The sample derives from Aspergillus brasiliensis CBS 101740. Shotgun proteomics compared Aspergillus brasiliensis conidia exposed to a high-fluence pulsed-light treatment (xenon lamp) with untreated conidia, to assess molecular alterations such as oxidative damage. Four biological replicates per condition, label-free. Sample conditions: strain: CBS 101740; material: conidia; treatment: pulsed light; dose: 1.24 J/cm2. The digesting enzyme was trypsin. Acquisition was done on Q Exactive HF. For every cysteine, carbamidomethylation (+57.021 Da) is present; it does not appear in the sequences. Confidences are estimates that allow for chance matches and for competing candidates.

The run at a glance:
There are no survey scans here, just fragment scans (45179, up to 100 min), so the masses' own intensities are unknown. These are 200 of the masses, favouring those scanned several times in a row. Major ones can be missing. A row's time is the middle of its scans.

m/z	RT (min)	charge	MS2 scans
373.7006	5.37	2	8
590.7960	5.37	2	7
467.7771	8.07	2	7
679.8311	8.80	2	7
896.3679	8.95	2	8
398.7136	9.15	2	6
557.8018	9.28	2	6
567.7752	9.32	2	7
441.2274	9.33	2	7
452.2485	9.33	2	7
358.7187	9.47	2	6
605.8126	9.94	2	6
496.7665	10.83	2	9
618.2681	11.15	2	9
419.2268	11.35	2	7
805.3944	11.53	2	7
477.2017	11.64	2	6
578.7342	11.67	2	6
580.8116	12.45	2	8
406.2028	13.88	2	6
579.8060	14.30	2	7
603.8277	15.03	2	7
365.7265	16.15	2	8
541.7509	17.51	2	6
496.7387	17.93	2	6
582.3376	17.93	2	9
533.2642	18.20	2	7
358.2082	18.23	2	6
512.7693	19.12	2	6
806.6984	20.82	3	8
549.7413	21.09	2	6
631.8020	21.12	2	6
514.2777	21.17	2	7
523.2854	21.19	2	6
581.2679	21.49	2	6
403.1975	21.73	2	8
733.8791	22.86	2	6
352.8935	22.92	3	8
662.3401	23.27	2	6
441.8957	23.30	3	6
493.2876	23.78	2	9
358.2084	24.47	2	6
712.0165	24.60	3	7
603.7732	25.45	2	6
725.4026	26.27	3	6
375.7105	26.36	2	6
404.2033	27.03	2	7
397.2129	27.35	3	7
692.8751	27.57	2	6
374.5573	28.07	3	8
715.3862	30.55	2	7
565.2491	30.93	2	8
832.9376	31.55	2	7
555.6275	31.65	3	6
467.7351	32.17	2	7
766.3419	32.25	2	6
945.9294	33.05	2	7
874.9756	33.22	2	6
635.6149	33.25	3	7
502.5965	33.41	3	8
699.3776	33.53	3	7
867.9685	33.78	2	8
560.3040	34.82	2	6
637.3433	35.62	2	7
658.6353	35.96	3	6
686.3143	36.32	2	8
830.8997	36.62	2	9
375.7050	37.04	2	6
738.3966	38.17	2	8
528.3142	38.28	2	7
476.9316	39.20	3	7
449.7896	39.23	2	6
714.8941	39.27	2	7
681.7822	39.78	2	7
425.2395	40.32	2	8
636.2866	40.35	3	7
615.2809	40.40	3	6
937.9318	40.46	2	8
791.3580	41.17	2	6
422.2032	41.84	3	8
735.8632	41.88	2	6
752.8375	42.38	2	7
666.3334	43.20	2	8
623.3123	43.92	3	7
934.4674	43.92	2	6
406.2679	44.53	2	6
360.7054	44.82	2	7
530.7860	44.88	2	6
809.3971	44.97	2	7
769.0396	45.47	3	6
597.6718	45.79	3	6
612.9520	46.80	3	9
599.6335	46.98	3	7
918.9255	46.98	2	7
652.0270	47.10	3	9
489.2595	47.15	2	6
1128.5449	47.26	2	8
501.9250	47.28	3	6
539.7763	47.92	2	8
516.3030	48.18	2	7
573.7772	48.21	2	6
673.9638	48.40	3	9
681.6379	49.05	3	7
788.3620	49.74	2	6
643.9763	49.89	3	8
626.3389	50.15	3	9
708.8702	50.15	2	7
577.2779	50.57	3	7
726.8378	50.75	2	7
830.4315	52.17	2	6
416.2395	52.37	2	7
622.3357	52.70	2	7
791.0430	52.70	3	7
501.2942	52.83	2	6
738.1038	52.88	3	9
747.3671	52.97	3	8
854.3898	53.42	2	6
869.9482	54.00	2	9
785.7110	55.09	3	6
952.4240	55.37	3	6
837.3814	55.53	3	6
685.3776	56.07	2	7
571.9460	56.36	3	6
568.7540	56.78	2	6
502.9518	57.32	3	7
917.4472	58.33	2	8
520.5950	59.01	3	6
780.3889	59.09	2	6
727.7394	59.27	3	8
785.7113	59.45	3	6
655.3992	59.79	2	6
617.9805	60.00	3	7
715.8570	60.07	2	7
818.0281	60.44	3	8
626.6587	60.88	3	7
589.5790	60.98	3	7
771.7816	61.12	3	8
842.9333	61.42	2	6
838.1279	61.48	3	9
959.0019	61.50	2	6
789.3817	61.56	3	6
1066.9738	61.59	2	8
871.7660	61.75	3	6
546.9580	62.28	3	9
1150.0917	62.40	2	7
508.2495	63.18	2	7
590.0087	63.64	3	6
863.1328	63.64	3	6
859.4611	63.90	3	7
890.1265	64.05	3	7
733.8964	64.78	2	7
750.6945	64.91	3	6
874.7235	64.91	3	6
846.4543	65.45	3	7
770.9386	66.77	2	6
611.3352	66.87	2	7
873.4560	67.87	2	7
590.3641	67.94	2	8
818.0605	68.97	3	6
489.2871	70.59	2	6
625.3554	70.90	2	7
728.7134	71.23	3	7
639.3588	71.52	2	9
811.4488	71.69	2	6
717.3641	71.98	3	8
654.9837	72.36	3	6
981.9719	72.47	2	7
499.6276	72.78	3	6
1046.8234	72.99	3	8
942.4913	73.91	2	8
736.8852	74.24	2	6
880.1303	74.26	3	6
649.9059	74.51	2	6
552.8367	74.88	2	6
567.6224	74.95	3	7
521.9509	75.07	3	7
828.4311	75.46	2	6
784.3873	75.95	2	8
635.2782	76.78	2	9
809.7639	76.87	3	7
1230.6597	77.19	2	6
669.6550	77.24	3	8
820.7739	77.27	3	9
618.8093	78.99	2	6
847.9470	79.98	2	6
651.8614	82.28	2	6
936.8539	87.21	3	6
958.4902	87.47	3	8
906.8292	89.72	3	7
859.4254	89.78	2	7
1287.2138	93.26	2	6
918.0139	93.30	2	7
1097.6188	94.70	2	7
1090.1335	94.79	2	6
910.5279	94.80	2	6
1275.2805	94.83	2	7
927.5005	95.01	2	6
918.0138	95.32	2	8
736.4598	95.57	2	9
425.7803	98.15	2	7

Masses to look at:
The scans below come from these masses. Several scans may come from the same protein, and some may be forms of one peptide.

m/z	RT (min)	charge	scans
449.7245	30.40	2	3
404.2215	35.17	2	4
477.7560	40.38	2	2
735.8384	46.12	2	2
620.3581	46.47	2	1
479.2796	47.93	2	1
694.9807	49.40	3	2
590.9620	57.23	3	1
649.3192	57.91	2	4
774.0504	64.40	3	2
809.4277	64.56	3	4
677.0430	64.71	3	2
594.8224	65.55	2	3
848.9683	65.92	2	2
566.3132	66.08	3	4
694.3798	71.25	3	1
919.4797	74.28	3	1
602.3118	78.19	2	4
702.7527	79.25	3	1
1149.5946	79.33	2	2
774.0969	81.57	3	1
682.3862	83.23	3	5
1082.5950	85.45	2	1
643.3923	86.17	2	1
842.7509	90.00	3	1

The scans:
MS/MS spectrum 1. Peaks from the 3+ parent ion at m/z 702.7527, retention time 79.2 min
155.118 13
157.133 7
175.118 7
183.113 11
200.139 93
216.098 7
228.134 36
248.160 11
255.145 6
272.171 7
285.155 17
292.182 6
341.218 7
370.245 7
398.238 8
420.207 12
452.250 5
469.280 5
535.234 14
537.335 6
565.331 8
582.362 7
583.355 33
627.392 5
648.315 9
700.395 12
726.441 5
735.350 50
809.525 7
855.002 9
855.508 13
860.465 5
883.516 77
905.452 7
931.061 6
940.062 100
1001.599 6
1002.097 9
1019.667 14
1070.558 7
Assignments:
175.118 y1
200.139 a2
216.098 internal GGT
228.134 b2
255.145 y2-NH3
272.171 y2
292.182 y5^2
341.218 b3
370.245 a4
398.238 b4
469.280 y4-NH3
583.355 y5
726.441 y12^2
809.525 y7
855.002 y15^2
855.508 y15^2 M+1
883.516 y16^2
931.061 y17-H2O^2
940.062 y17^2
1019.667 y9
1070.558 b10-NH3
Likeliest peptide: NILGGTVFREPIIIPTIPR
Confidence in the match: very high
Could also be: none
Protein: Isocitrate dehydrogenase [NADP] (ASPBRDRAFT_203391, A0A1L9UV74)

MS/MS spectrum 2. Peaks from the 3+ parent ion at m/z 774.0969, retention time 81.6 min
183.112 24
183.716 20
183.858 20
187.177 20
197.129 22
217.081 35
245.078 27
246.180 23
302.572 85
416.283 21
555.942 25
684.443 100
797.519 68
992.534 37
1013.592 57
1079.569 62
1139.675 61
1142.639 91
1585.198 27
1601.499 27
Assignments:
217.081 internal TD
246.180 y2
416.283 y4
684.443 b6
797.519 b7
992.534 y9
1013.592 b9
1079.569 y10
1142.639 b10
Likeliest peptide: RILTSILTDEVSNLDSFGIVK
Confidence in the match: high
Could also be: none
Protein: ER membrane protein complex subunit 1 (ASPBRDRAFT_150537, A0A1L9ULJ4)

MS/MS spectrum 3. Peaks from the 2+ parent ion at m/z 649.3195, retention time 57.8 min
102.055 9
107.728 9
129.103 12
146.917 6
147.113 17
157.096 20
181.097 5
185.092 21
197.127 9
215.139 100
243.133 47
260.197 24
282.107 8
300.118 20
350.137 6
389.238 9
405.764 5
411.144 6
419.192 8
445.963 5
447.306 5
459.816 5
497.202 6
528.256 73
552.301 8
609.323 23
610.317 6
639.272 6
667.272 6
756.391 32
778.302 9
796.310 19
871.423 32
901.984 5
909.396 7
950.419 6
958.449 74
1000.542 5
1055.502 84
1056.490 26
Assignments:
102.055 imm. E
129.103 y1-H2O
147.113 y1
157.096 internal PS-CO
185.092 internal PS
215.139 a2
243.133 b2
260.197 y2
282.107 internal PSD-H2O
300.118 internal PSD
350.137 internal SDF
389.238 y3
497.202 internal FGYE
528.256 y9^2
552.301 y4
609.323 y5
667.272 internal PSDFGY
756.391 y6
871.423 y7
909.396 b8
958.449 y8
1055.502 y9
Likeliest peptide: IEPSDFGYELK
Confidence in the match: very high
Could also be: none
Protein: Cholesterol oxidase (ASPBRDRAFT_204420, A0A1L9URA2)

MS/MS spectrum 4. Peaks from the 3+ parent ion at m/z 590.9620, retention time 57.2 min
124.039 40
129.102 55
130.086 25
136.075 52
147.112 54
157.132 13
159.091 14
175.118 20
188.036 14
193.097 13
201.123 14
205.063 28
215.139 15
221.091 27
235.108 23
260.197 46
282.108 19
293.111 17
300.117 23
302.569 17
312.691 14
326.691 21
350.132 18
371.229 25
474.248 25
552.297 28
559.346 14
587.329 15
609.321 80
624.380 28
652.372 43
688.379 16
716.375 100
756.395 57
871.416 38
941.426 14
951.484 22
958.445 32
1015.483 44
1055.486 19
Relative to scan 3, the neutral mass is about 473.24 Da heavier. The peaks in common include that scan's y1, y2, y4, y5, y6, y7, y8 and y9. Moved by the same mass: scan 3's b2 to 716.375 (b6 here).
Assignments:
129.102 y1-H2O
130.086 y1-NH3
136.075 imm. Y
147.112 y1
193.097 internal GY-CO
205.063 b2
221.091 internal GY
260.197 y2
282.108 internal PSD-H2O
293.111 internal YE
300.117 internal PSD
350.132 internal SDF
371.229 y3-H2O
474.248 b4
552.297 y4
587.329 b5
609.321 y5
652.372 b6-CH4SO
688.379 a6
716.375 b6
756.395 y6
871.416 y7
941.426 y8-NH3
951.484 b9-CH4SO
958.445 y8
1015.483 b9
1055.486 y9
Likeliest peptide: GM[Oxidation]LRIEPSDFGYELK
Confidence in the match: very high
Could also be: none
Protein: Cholesterol oxidase (ASPBRDRAFT_204420, A0A1L9URA2)

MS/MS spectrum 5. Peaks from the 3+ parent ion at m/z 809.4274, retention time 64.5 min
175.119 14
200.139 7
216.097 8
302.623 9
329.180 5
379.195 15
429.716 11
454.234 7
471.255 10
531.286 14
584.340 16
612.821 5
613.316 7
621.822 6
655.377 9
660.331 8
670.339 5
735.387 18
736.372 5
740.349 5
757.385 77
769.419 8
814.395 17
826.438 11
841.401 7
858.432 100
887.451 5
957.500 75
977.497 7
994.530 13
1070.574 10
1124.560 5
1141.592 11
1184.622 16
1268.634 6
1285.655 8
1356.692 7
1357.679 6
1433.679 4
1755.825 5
Assignments:
175.119 y1
216.097 internal TN
329.180 internal TNL
379.195 y6^2
429.716 y7^2
454.234 b4-NH3
471.255 b4
531.286 y4
584.340 b5
612.821 b12-H2O^2
613.316 b12-NH3^2
621.822 b12^2
655.377 b6
660.331 y5
670.339 b13-NH3^2
735.387 b14^2
740.349 y6-NH3
757.385 y6
769.419 b7
826.438 b8
841.401 y7-NH3
858.432 y7
957.500 y8
977.497 b10-NH3
994.530 b10
1070.574 y9
1124.560 b11-NH3
1141.592 b11
1184.622 y10
1268.634 y11-NH3
1285.655 y11
1356.692 b13
Likeliest peptide: KENVLANGPAFTNLVTPENLER
Confidence in the match: very high
Could also be: none
Protein: Cholesterol oxidase (ASPBRDRAFT_204420, A0A1L9URA2)

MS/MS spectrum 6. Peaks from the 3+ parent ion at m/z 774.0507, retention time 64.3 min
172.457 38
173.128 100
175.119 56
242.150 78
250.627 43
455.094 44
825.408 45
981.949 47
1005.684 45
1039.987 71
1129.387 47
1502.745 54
Assignments:
175.119 y1
242.150 b2
825.408 y14^2
1039.987 y18^2
1502.745 y13
Likeliest peptide: LQGWSVFSTSNKDANVYFTR
Confidence in the match: low
Could also be: none
Protein: ER membrane protein complex subunit 1 (ASPBRDRAFT_150537, A0A1L9ULJ4), if the peptide is right

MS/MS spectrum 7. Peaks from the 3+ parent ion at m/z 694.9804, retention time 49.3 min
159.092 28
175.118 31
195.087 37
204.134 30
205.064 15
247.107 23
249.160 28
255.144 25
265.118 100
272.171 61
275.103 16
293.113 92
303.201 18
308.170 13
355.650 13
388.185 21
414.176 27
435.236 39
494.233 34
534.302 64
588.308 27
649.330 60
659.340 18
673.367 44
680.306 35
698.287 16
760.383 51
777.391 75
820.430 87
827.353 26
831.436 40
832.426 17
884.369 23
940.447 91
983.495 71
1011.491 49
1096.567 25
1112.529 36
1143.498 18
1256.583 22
Assignments:
159.092 imm. W
175.118 y1
195.087 b2
205.064 internal M[Oxidation]G
255.144 y2-NH3
272.171 y2
308.170 b3
414.176 b7^2
435.236 y3
494.233 b5
534.302 y4
649.330 y5
680.306 b6
777.391 y6
827.353 b7
884.369 b8
940.447 y7
1011.491 y8
1112.529 y9
1143.498 b11
1256.583 y11
Likeliest peptide: GHLDAWM[Oxidation]GSTAYQDVYPR
Confidence in the match: very high
Could also be: none
Protein: Cholesterol oxidase (ASPBRDRAFT_204420, A0A1L9URA2)
Looks chimeric with: EYLYFNQQVGK (2+), giving y2 204.134, b2 293.113, y3 303.201, y7 820.430, y8 983.495, y9 1096.567

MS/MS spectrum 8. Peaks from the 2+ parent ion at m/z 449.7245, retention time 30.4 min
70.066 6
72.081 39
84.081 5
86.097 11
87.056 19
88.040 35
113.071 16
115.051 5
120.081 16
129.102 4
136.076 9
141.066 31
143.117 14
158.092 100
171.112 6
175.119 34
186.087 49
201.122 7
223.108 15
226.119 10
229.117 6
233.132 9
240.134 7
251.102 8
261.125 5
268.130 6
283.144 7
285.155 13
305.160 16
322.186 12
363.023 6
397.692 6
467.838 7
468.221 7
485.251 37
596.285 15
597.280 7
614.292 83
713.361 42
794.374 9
Assignments:
72.081 imm. V
87.056 a1
120.081 imm. F
136.076 imm. Y
143.117 internal AV-CO
158.092 a2
171.112 internal AV
175.119 y1
186.087 b2
201.122 internal VE-CO
229.117 internal VE
268.130 b3-NH3
285.155 b3
305.160 y2-NH3
322.186 y2
468.221 y3-NH3
485.251 y3
596.285 y4-H2O
614.292 y4
713.361 y5
Likeliest peptide: NAVEYFR
Confidence in the match: very high
Could also be: none
Protein: Cholesterol oxidase (ASPBRDRAFT_204420, A0A1L9URA2)

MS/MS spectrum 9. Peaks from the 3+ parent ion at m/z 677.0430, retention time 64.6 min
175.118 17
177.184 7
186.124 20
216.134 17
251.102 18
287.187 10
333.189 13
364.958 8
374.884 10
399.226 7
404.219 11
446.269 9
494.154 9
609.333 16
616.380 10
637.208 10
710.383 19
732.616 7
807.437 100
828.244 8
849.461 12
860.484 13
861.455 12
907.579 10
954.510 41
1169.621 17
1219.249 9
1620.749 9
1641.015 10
Assignments:
175.118 y1
186.124 internal GK
216.134 internal SK
333.189 b3
404.219 y7^2
609.333 y5
710.383 y6
807.437 y7
860.484 b8
954.510 y8
1169.621 y10
Likeliest peptide: FGKVDSLLSKFPTSLYAR
Confidence in the match: high
Could also be: none
Protein: Cholesterol oxidase (ASPBRDRAFT_204420, A0A1L9URA2)

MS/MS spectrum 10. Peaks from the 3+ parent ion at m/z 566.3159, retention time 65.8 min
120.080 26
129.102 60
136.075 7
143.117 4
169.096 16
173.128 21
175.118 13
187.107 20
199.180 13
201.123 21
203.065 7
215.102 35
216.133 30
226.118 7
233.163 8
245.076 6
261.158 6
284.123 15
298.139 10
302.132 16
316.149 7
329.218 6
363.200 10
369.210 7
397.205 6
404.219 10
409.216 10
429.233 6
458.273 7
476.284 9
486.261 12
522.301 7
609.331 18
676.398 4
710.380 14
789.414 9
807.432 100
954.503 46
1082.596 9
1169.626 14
Relative to scan 9, the neutral mass is about 332.18 Da lighter. The peaks in common include scan 9's y1, y5, y6, y7, y7^2, y8 and y10.
Assignments:
120.080 imm. F
136.075 imm. Y
173.128 internal SL-CO
175.118 y1
187.107 a2
201.123 internal SL
203.065 internal DS
215.102 b2
216.133 internal SK
284.123 b3-H2O
298.139 internal DSL-H2O
302.132 b3
316.149 internal DSL
329.218 internal LSK
363.200 internal SKF
397.205 b4-H2O
404.219 y7^2
409.216 y3
429.233 internal DSLL
476.284 internal LSKF
522.301 y4
609.331 y5
710.380 y6
789.414 y7-H2O
807.432 y7
954.503 y8
1082.596 y9
1169.626 y10
Likeliest peptide: VDSLLSKFPTSLYAR
Confidence in the match: very high
Could also be: none
Protein: Cholesterol oxidase (ASPBRDRAFT_204420, A0A1L9URA2)

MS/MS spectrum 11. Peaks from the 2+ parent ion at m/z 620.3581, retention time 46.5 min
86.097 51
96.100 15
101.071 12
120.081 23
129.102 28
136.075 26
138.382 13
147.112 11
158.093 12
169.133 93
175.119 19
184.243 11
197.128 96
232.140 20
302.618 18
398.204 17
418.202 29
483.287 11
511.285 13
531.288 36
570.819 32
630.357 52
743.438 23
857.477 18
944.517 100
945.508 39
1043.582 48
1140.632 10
Assignments:
86.097 imm. L/I
158.093 y1-NH3
169.133 a2
175.119 y1
197.128 b2
232.140 y2
398.204 internal PVSN
418.202 y4
511.285 internal PVSNI
531.288 y5
570.819 y11^2
630.357 y6
743.438 y7
857.477 y8
944.517 y9
1043.582 y10
1140.632 y11
Likeliest peptide: VPVSNIVLGEGR
Confidence in the match: very high
Could also be: none
Protein: SUN domain-containing protein (ASPBRDRAFT_58030, A0A1L9UAH4)

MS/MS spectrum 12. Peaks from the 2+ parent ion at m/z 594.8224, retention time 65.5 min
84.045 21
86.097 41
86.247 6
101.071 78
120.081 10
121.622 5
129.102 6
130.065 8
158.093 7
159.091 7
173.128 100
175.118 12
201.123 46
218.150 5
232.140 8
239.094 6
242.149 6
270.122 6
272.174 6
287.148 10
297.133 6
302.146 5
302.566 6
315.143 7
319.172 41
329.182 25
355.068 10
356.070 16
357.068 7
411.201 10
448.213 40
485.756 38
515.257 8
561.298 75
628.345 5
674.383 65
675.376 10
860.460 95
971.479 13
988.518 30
Assignments:
84.045 imm. E-H2O
86.097 imm. L/I
101.071 imm. Q
158.093 y1-NH3
159.091 imm. W
173.128 a2
175.118 y1
201.123 b2
232.140 y2
242.149 internal LQ
287.148 internal QW-CO
302.146 y3-NH3
315.143 internal QW
319.172 y3
329.182 b3
448.213 y4
485.756 y8-H2O^2
515.257 b4
561.298 y5
628.345 b5
674.383 y6
860.460 y7
988.518 y8
Likeliest peptide: SLQWLLESGR
Confidence in the match: very high
Could also be: none
Protein: Cholesterol oxidase (ASPBRDRAFT_204420, A0A1L9URA2)

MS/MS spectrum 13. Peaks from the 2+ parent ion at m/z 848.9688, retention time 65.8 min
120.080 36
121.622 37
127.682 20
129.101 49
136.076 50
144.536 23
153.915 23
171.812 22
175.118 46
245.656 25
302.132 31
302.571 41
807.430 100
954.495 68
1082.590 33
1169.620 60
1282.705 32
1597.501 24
The same neutral mass as scan 10, at another charge and at about the same time. Shared peaks include that scan's b3, y1, y7, y8, y9 and y10.
Assignments:
120.080 imm. F
136.076 imm. Y
175.118 y1
302.132 b3
807.430 y7
954.495 y8
1082.590 y9
1169.620 y10
1282.705 y11
Likeliest peptide: VDSLLSKFPTSLYAR
Confidence in the match: very high
Could also be: none
Protein: Cholesterol oxidase (ASPBRDRAFT_204420, A0A1L9URA2)

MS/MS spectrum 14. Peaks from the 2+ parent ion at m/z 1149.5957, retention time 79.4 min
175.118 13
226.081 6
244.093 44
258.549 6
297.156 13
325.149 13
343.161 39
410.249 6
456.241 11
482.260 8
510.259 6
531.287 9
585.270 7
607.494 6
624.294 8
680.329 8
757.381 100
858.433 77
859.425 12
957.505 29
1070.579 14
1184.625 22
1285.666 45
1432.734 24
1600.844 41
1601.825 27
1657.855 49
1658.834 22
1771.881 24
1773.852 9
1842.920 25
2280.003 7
Relative to scan 5, this peptide measures about 128.08 Da lighter. The peaks in common include that scan's y1, y4, y6, y7, y8, y9, y10 and y11.
Assignments:
175.118 y1
226.081 b2-H2O
244.093 b2
325.149 b3-H2O
343.161 b3
456.241 b4
510.259 b5-NH3
531.287 y4
624.294 b6-NH3
680.329 b7-H2O
757.381 y6
858.433 y7
957.505 y8
1070.579 y9
1184.625 y10
1285.666 y11
1432.734 y12
1600.844 y14
1657.855 y15
1771.881 y16
1842.920 y17
Likeliest peptide: ENVLANGPAFTNLVTPENLER
Confidence in the match: very high
Could also be: none
Protein: Cholesterol oxidase (ASPBRDRAFT_204420, A0A1L9URA2)

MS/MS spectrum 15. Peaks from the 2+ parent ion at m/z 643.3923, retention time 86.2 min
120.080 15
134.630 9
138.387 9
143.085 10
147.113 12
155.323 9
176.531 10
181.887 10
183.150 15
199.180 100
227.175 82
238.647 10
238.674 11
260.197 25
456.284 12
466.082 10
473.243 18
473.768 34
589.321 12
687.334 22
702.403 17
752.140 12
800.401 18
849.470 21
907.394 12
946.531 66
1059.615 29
Assignments:
120.080 imm. F
147.113 y1
199.180 a2
227.175 b2
260.197 y2
456.284 y4-H2O
473.243 internal PFLD
473.768 y8^2
589.321 y5
687.334 internal PFLDVD
702.403 y6
849.470 y7
946.531 y8
1059.615 y9
Likeliest peptide: LILPFLDVDLK
Confidence in the match: very high
Could also be: none
Protein: Isocitrate dehydrogenase [NADP] (ASPBRDRAFT_203391, A0A1L9UV74)

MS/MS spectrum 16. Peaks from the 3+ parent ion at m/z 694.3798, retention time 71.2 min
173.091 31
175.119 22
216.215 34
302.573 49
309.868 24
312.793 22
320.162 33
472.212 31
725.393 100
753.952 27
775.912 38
Assignments:
173.091 b2
320.162 b3
725.393 y13^2
775.912 y14^2
Likeliest peptide: TAFLPTPLTSSFRPFQAAK via the M+1 peak
Confidence in the match: low
Could also be: none
Protein: SNF5-domain-containing protein (ASPBRDRAFT_34488, A0A1L9U686), if the peptide is right

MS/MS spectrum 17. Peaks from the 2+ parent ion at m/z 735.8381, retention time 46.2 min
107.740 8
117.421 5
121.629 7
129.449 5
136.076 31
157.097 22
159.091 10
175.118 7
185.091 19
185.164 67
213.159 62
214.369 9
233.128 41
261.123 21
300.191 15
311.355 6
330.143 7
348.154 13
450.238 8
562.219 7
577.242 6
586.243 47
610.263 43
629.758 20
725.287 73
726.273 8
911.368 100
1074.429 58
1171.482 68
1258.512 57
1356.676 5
Assignments:
136.076 imm. Y
157.097 internal SP-CO
159.091 imm. W
175.118 y1
185.091 internal SP
185.164 a2
213.159 b2
233.128 internal PY-CO
261.123 internal PY
300.191 b3
330.143 internal SPY-H2O
348.154 internal SPY
577.242 y9-H2O^2
586.243 y9^2
610.263 y5
629.758 y10^2
725.287 y6
911.368 y7
1074.429 y8
1171.482 y9
1258.512 y10
Likeliest peptide: LVSPYWDCTSSR
Confidence in the match: very high
Could also be: none
Protein: Cholesterol oxidase (ASPBRDRAFT_204420, A0A1L9URA2)

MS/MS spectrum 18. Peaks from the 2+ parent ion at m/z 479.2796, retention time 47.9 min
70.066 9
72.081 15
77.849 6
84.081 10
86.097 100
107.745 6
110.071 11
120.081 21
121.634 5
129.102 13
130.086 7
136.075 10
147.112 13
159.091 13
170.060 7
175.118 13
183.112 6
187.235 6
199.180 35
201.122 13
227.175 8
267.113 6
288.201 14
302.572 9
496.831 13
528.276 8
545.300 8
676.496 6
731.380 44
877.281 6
Assignments:
86.097 imm. L/I
159.091 imm. W
175.118 y1
199.180 a2
227.175 b2
288.201 y2
528.276 y4-NH3
545.300 y4
731.380 y5
Likeliest peptide: IIWQEIR
Confidence in the match: moderate
Could also be: none
Protein: Isocitrate dehydrogenase [NADP] (ASPBRDRAFT_203391, A0A1L9UV74), if the peptide is right

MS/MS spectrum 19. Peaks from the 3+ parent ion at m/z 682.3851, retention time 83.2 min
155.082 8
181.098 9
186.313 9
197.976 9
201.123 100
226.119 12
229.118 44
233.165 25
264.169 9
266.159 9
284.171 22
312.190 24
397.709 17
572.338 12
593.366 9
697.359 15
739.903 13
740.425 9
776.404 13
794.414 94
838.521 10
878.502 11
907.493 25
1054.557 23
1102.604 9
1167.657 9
Assignments:
155.082 internal GP
201.123 a2
226.119 internal GPA
229.118 b2
266.159 y2-H2O
284.171 y2
312.190 internal PTL
397.709 y8^2
572.338 internal PTLLF
593.366 internal PAPTLL
697.359 y7
776.404 y8-H2O
794.414 y8
878.502 b9
907.493 y9
1054.557 y10
1167.657 y11
Likeliest peptide: DILGPAPTLLFIPGAAVDHK
Confidence in the match: high
Could also be: none
Protein: Cholesterol oxidase (ASPBRDRAFT_204420, A0A1L9URA2)

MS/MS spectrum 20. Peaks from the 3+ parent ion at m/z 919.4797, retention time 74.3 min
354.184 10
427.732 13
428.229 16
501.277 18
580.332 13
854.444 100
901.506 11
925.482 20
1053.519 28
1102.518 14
Assignments: no assignments
Likeliest peptide: no confident match

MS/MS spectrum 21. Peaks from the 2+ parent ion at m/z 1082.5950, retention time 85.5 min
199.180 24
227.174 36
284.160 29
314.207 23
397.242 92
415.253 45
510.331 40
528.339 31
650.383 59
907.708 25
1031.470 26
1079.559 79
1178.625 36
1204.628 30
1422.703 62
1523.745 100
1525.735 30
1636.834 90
Assignments:
199.180 a2
227.174 b2
314.207 internal SIL
397.242 b4-H2O
415.253 b4
510.331 b5-H2O
528.339 b5
650.383 y6
1079.559 y10
1178.625 y11
1422.703 y13
1523.745 y14
1636.834 y15
Likeliest peptide: ILTSILTDEVSNLDSFGIVK
Confidence in the match: high
Could also be: none
Protein: ER membrane protein complex subunit 1 (ASPBRDRAFT_150537, A0A1L9ULJ4)

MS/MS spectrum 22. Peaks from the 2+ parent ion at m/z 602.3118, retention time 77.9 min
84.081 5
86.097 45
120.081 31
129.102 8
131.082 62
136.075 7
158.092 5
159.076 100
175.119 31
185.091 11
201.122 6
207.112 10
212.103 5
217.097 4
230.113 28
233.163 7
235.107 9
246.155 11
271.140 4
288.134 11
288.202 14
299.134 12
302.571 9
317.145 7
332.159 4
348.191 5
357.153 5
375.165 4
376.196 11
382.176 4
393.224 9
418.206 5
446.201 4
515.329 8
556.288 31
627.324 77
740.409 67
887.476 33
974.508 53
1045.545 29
Assignments:
86.097 imm. L/I
120.081 imm. F
131.082 a2
136.075 imm. Y
158.092 y1-NH3
159.076 b2
175.119 y1
207.112 internal SF-CO
212.103 b3-H2O
217.097 internal SF-H2O
230.113 b3
235.107 internal SF
246.155 y2
299.134 b4-H2O
317.145 b4
348.191 internal SFL
376.196 y3-NH3
382.176 internal AYF
393.224 y3
446.201 b5-H2O
556.288 y4
627.324 y5
740.409 y6
887.476 y7
974.508 y8
1045.545 y9
Likeliest peptide: SAASFLAYFAR
Confidence in the match: very high
Could also be: none
Protein: Cholesterol oxidase (ASPBRDRAFT_204420, A0A1L9URA2)

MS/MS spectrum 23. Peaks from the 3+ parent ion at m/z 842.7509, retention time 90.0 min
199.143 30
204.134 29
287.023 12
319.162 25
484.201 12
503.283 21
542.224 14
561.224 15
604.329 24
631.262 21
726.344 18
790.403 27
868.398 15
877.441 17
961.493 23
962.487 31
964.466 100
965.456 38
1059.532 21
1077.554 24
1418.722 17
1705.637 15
Assignments:
204.134 y2
319.162 y3
503.283 y5
542.224 b6-H2O
604.329 y6
631.262 b7
726.344 b8-H2O
790.403 y7
877.441 y8
964.466 y9
1059.532 y10-H2O
1077.554 y10
Likeliest peptide: ASEGTNALVSALGDYISSWTALDGK
Confidence in the match: high
Could also be: none
Protein: ER membrane protein complex subunit 1 (ASPBRDRAFT_150537, A0A1L9ULJ4)

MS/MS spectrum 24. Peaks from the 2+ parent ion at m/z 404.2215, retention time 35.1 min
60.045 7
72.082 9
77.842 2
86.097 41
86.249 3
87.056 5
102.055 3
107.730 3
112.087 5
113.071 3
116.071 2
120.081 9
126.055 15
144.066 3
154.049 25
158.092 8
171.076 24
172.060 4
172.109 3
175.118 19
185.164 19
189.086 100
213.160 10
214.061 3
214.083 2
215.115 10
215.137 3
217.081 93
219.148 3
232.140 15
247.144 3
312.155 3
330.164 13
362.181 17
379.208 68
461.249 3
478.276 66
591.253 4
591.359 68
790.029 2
Assignments:
60.045 a1
72.082 imm. V
86.097 imm. L/I
102.055 imm. E
112.087 imm. R-NH3
120.081 imm. F
158.092 y1-NH3
175.118 y1
185.164 internal LV-CO
189.086 a2
213.160 internal LV
215.115 y2-NH3
217.081 b2
219.148 internal VF-CO
232.140 y2
247.144 internal VF
312.155 b3-H2O
330.164 b3
362.181 y3-NH3
379.208 y3
461.249 y4-NH3
478.276 y4
591.359 y5
Likeliest peptide: SELVFGR
Confidence in the match: very high
Could also be: none
Protein: Cholesterol oxidase (ASPBRDRAFT_204420, A0A1L9URA2)

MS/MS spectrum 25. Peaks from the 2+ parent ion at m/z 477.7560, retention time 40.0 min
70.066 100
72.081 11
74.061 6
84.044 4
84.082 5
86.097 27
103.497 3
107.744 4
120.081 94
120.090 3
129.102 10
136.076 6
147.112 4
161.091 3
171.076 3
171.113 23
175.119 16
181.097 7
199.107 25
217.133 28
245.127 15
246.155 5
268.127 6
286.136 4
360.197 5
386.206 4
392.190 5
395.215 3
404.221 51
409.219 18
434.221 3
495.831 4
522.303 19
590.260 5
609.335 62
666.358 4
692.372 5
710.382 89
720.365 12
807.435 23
Against scan 10, the neutral mass is about 742.43 Da lighter. Shared peaks include scan 10's y1, y3, y4, y5, y6, y7 and y7^2.
Assignments:
70.066 imm. P
74.061 imm. T
86.097 imm. L/I
120.081 imm. F
136.076 imm. Y
171.113 internal PT-CO
175.119 y1
181.097 internal PT-H2O
199.107 internal PT
217.133 a2
245.127 b2
246.155 y2
392.190 y3-NH3
395.215 y7-H2O^2
404.221 y7^2
409.219 y3
522.303 y4
609.335 y5
692.372 y6-H2O
710.382 y6
807.435 y7
Likeliest peptide: FPTSLYAR
Confidence in the match: very high
Could also be: none
Protein: Cholesterol oxidase (ASPBRDRAFT_204420, A0A1L9URA2)

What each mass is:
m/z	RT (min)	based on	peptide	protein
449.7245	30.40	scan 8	NAVEYFR	Cholesterol oxidase (A0A1L9URA2)
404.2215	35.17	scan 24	SELVFGR	Cholesterol oxidase (A0A1L9URA2)
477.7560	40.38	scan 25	FPTSLYAR	Cholesterol oxidase (A0A1L9URA2)
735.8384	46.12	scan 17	LVSPYWDCTSSR	Cholesterol oxidase (A0A1L9URA2)
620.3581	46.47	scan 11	VPVSNIVLGEGR	SUN domain-containing protein (A0A1L9UAH4)
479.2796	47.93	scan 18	IIWQEIR (uncertain)	Isocitrate dehydrogenase [NADP] (A0A1L9UV74), if the peptide is right
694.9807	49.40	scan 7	GHLDAWM[Oxidation]GSTAYQDVYPR	Cholesterol oxidase (A0A1L9URA2)
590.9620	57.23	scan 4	GM[Oxidation]LRIEPSDFGYELK	Cholesterol oxidase (A0A1L9URA2)
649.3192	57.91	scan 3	IEPSDFGYELK	Cholesterol oxidase (A0A1L9URA2)
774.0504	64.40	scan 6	LQGWSVFSTSNKDANVYFTR (uncertain)	ER membrane protein complex subunit 1 (A0A1L9ULJ4), if the peptide is right
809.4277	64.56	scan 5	KENVLANGPAFTNLVTPENLER	Cholesterol oxidase (A0A1L9URA2)
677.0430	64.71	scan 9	FGKVDSLLSKFPTSLYAR	Cholesterol oxidase (A0A1L9URA2)
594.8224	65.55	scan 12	SLQWLLESGR	Cholesterol oxidase (A0A1L9URA2)
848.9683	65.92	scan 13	VDSLLSKFPTSLYAR	Cholesterol oxidase (A0A1L9URA2)
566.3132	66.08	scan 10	VDSLLSKFPTSLYAR	Cholesterol oxidase (A0A1L9URA2)
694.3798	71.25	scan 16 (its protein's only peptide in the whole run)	TAFLPTPLTSSFRPFQAAK via the M+1 peak (uncertain)	SNF5-domain-containing protein (A0A1L9U686), if the peptide is right (rests on one peptide)
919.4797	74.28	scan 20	unlabelled	-
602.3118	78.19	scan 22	SAASFLAYFAR	Cholesterol oxidase (A0A1L9URA2)
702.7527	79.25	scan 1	NILGGTVFREPIIIPTIPR	Isocitrate dehydrogenase [NADP] (A0A1L9UV74)
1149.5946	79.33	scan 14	ENVLANGPAFTNLVTPENLER	Cholesterol oxidase (A0A1L9URA2)
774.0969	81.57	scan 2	RILTSILTDEVSNLDSFGIVK	ER membrane protein complex subunit 1 (A0A1L9ULJ4)
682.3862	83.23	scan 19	DILGPAPTLLFIPGAAVDHK	Cholesterol oxidase (A0A1L9URA2)
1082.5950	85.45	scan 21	ILTSILTDEVSNLDSFGIVK	ER membrane protein complex subunit 1 (A0A1L9ULJ4)
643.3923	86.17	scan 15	LILPFLDVDLK	Isocitrate dehydrogenase [NADP] (A0A1L9UV74)
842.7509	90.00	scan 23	ASEGTNALVSALGDYISSWTALDGK	ER membrane protein complex subunit 1 (A0A1L9ULJ4)

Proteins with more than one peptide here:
- Scans 1 and 15: 2 peptides of Isocitrate dehydrogenase [NADP] (ASPBRDRAFT_203391, A0A1L9UV74). These scans cover residues 13-23 and 84-102 of its 392 residues. Scan 18 may belong here too.
- Scans 2, 21 and 23: 3 peptides of ER membrane protein complex subunit 1 (ASPBRDRAFT_150537, A0A1L9ULJ4). These scans cover residues 100-124 and 488-508 of its 947 residues. Scan 6 may belong here too.
- Scans 3, 4, 5, 7, 8, 9, 10, 12, 13, 14, 17, 19, 22, 24 and 25: 14 peptides of Cholesterol oxidase (ASPBRDRAFT_204420, A0A1L9URA2). These scans cover residues 867-881, 896-906, 962-981, 991-997, 1091-1120, 1153-1159, 1185-1216 and 1263-1280 of its 1305 residues.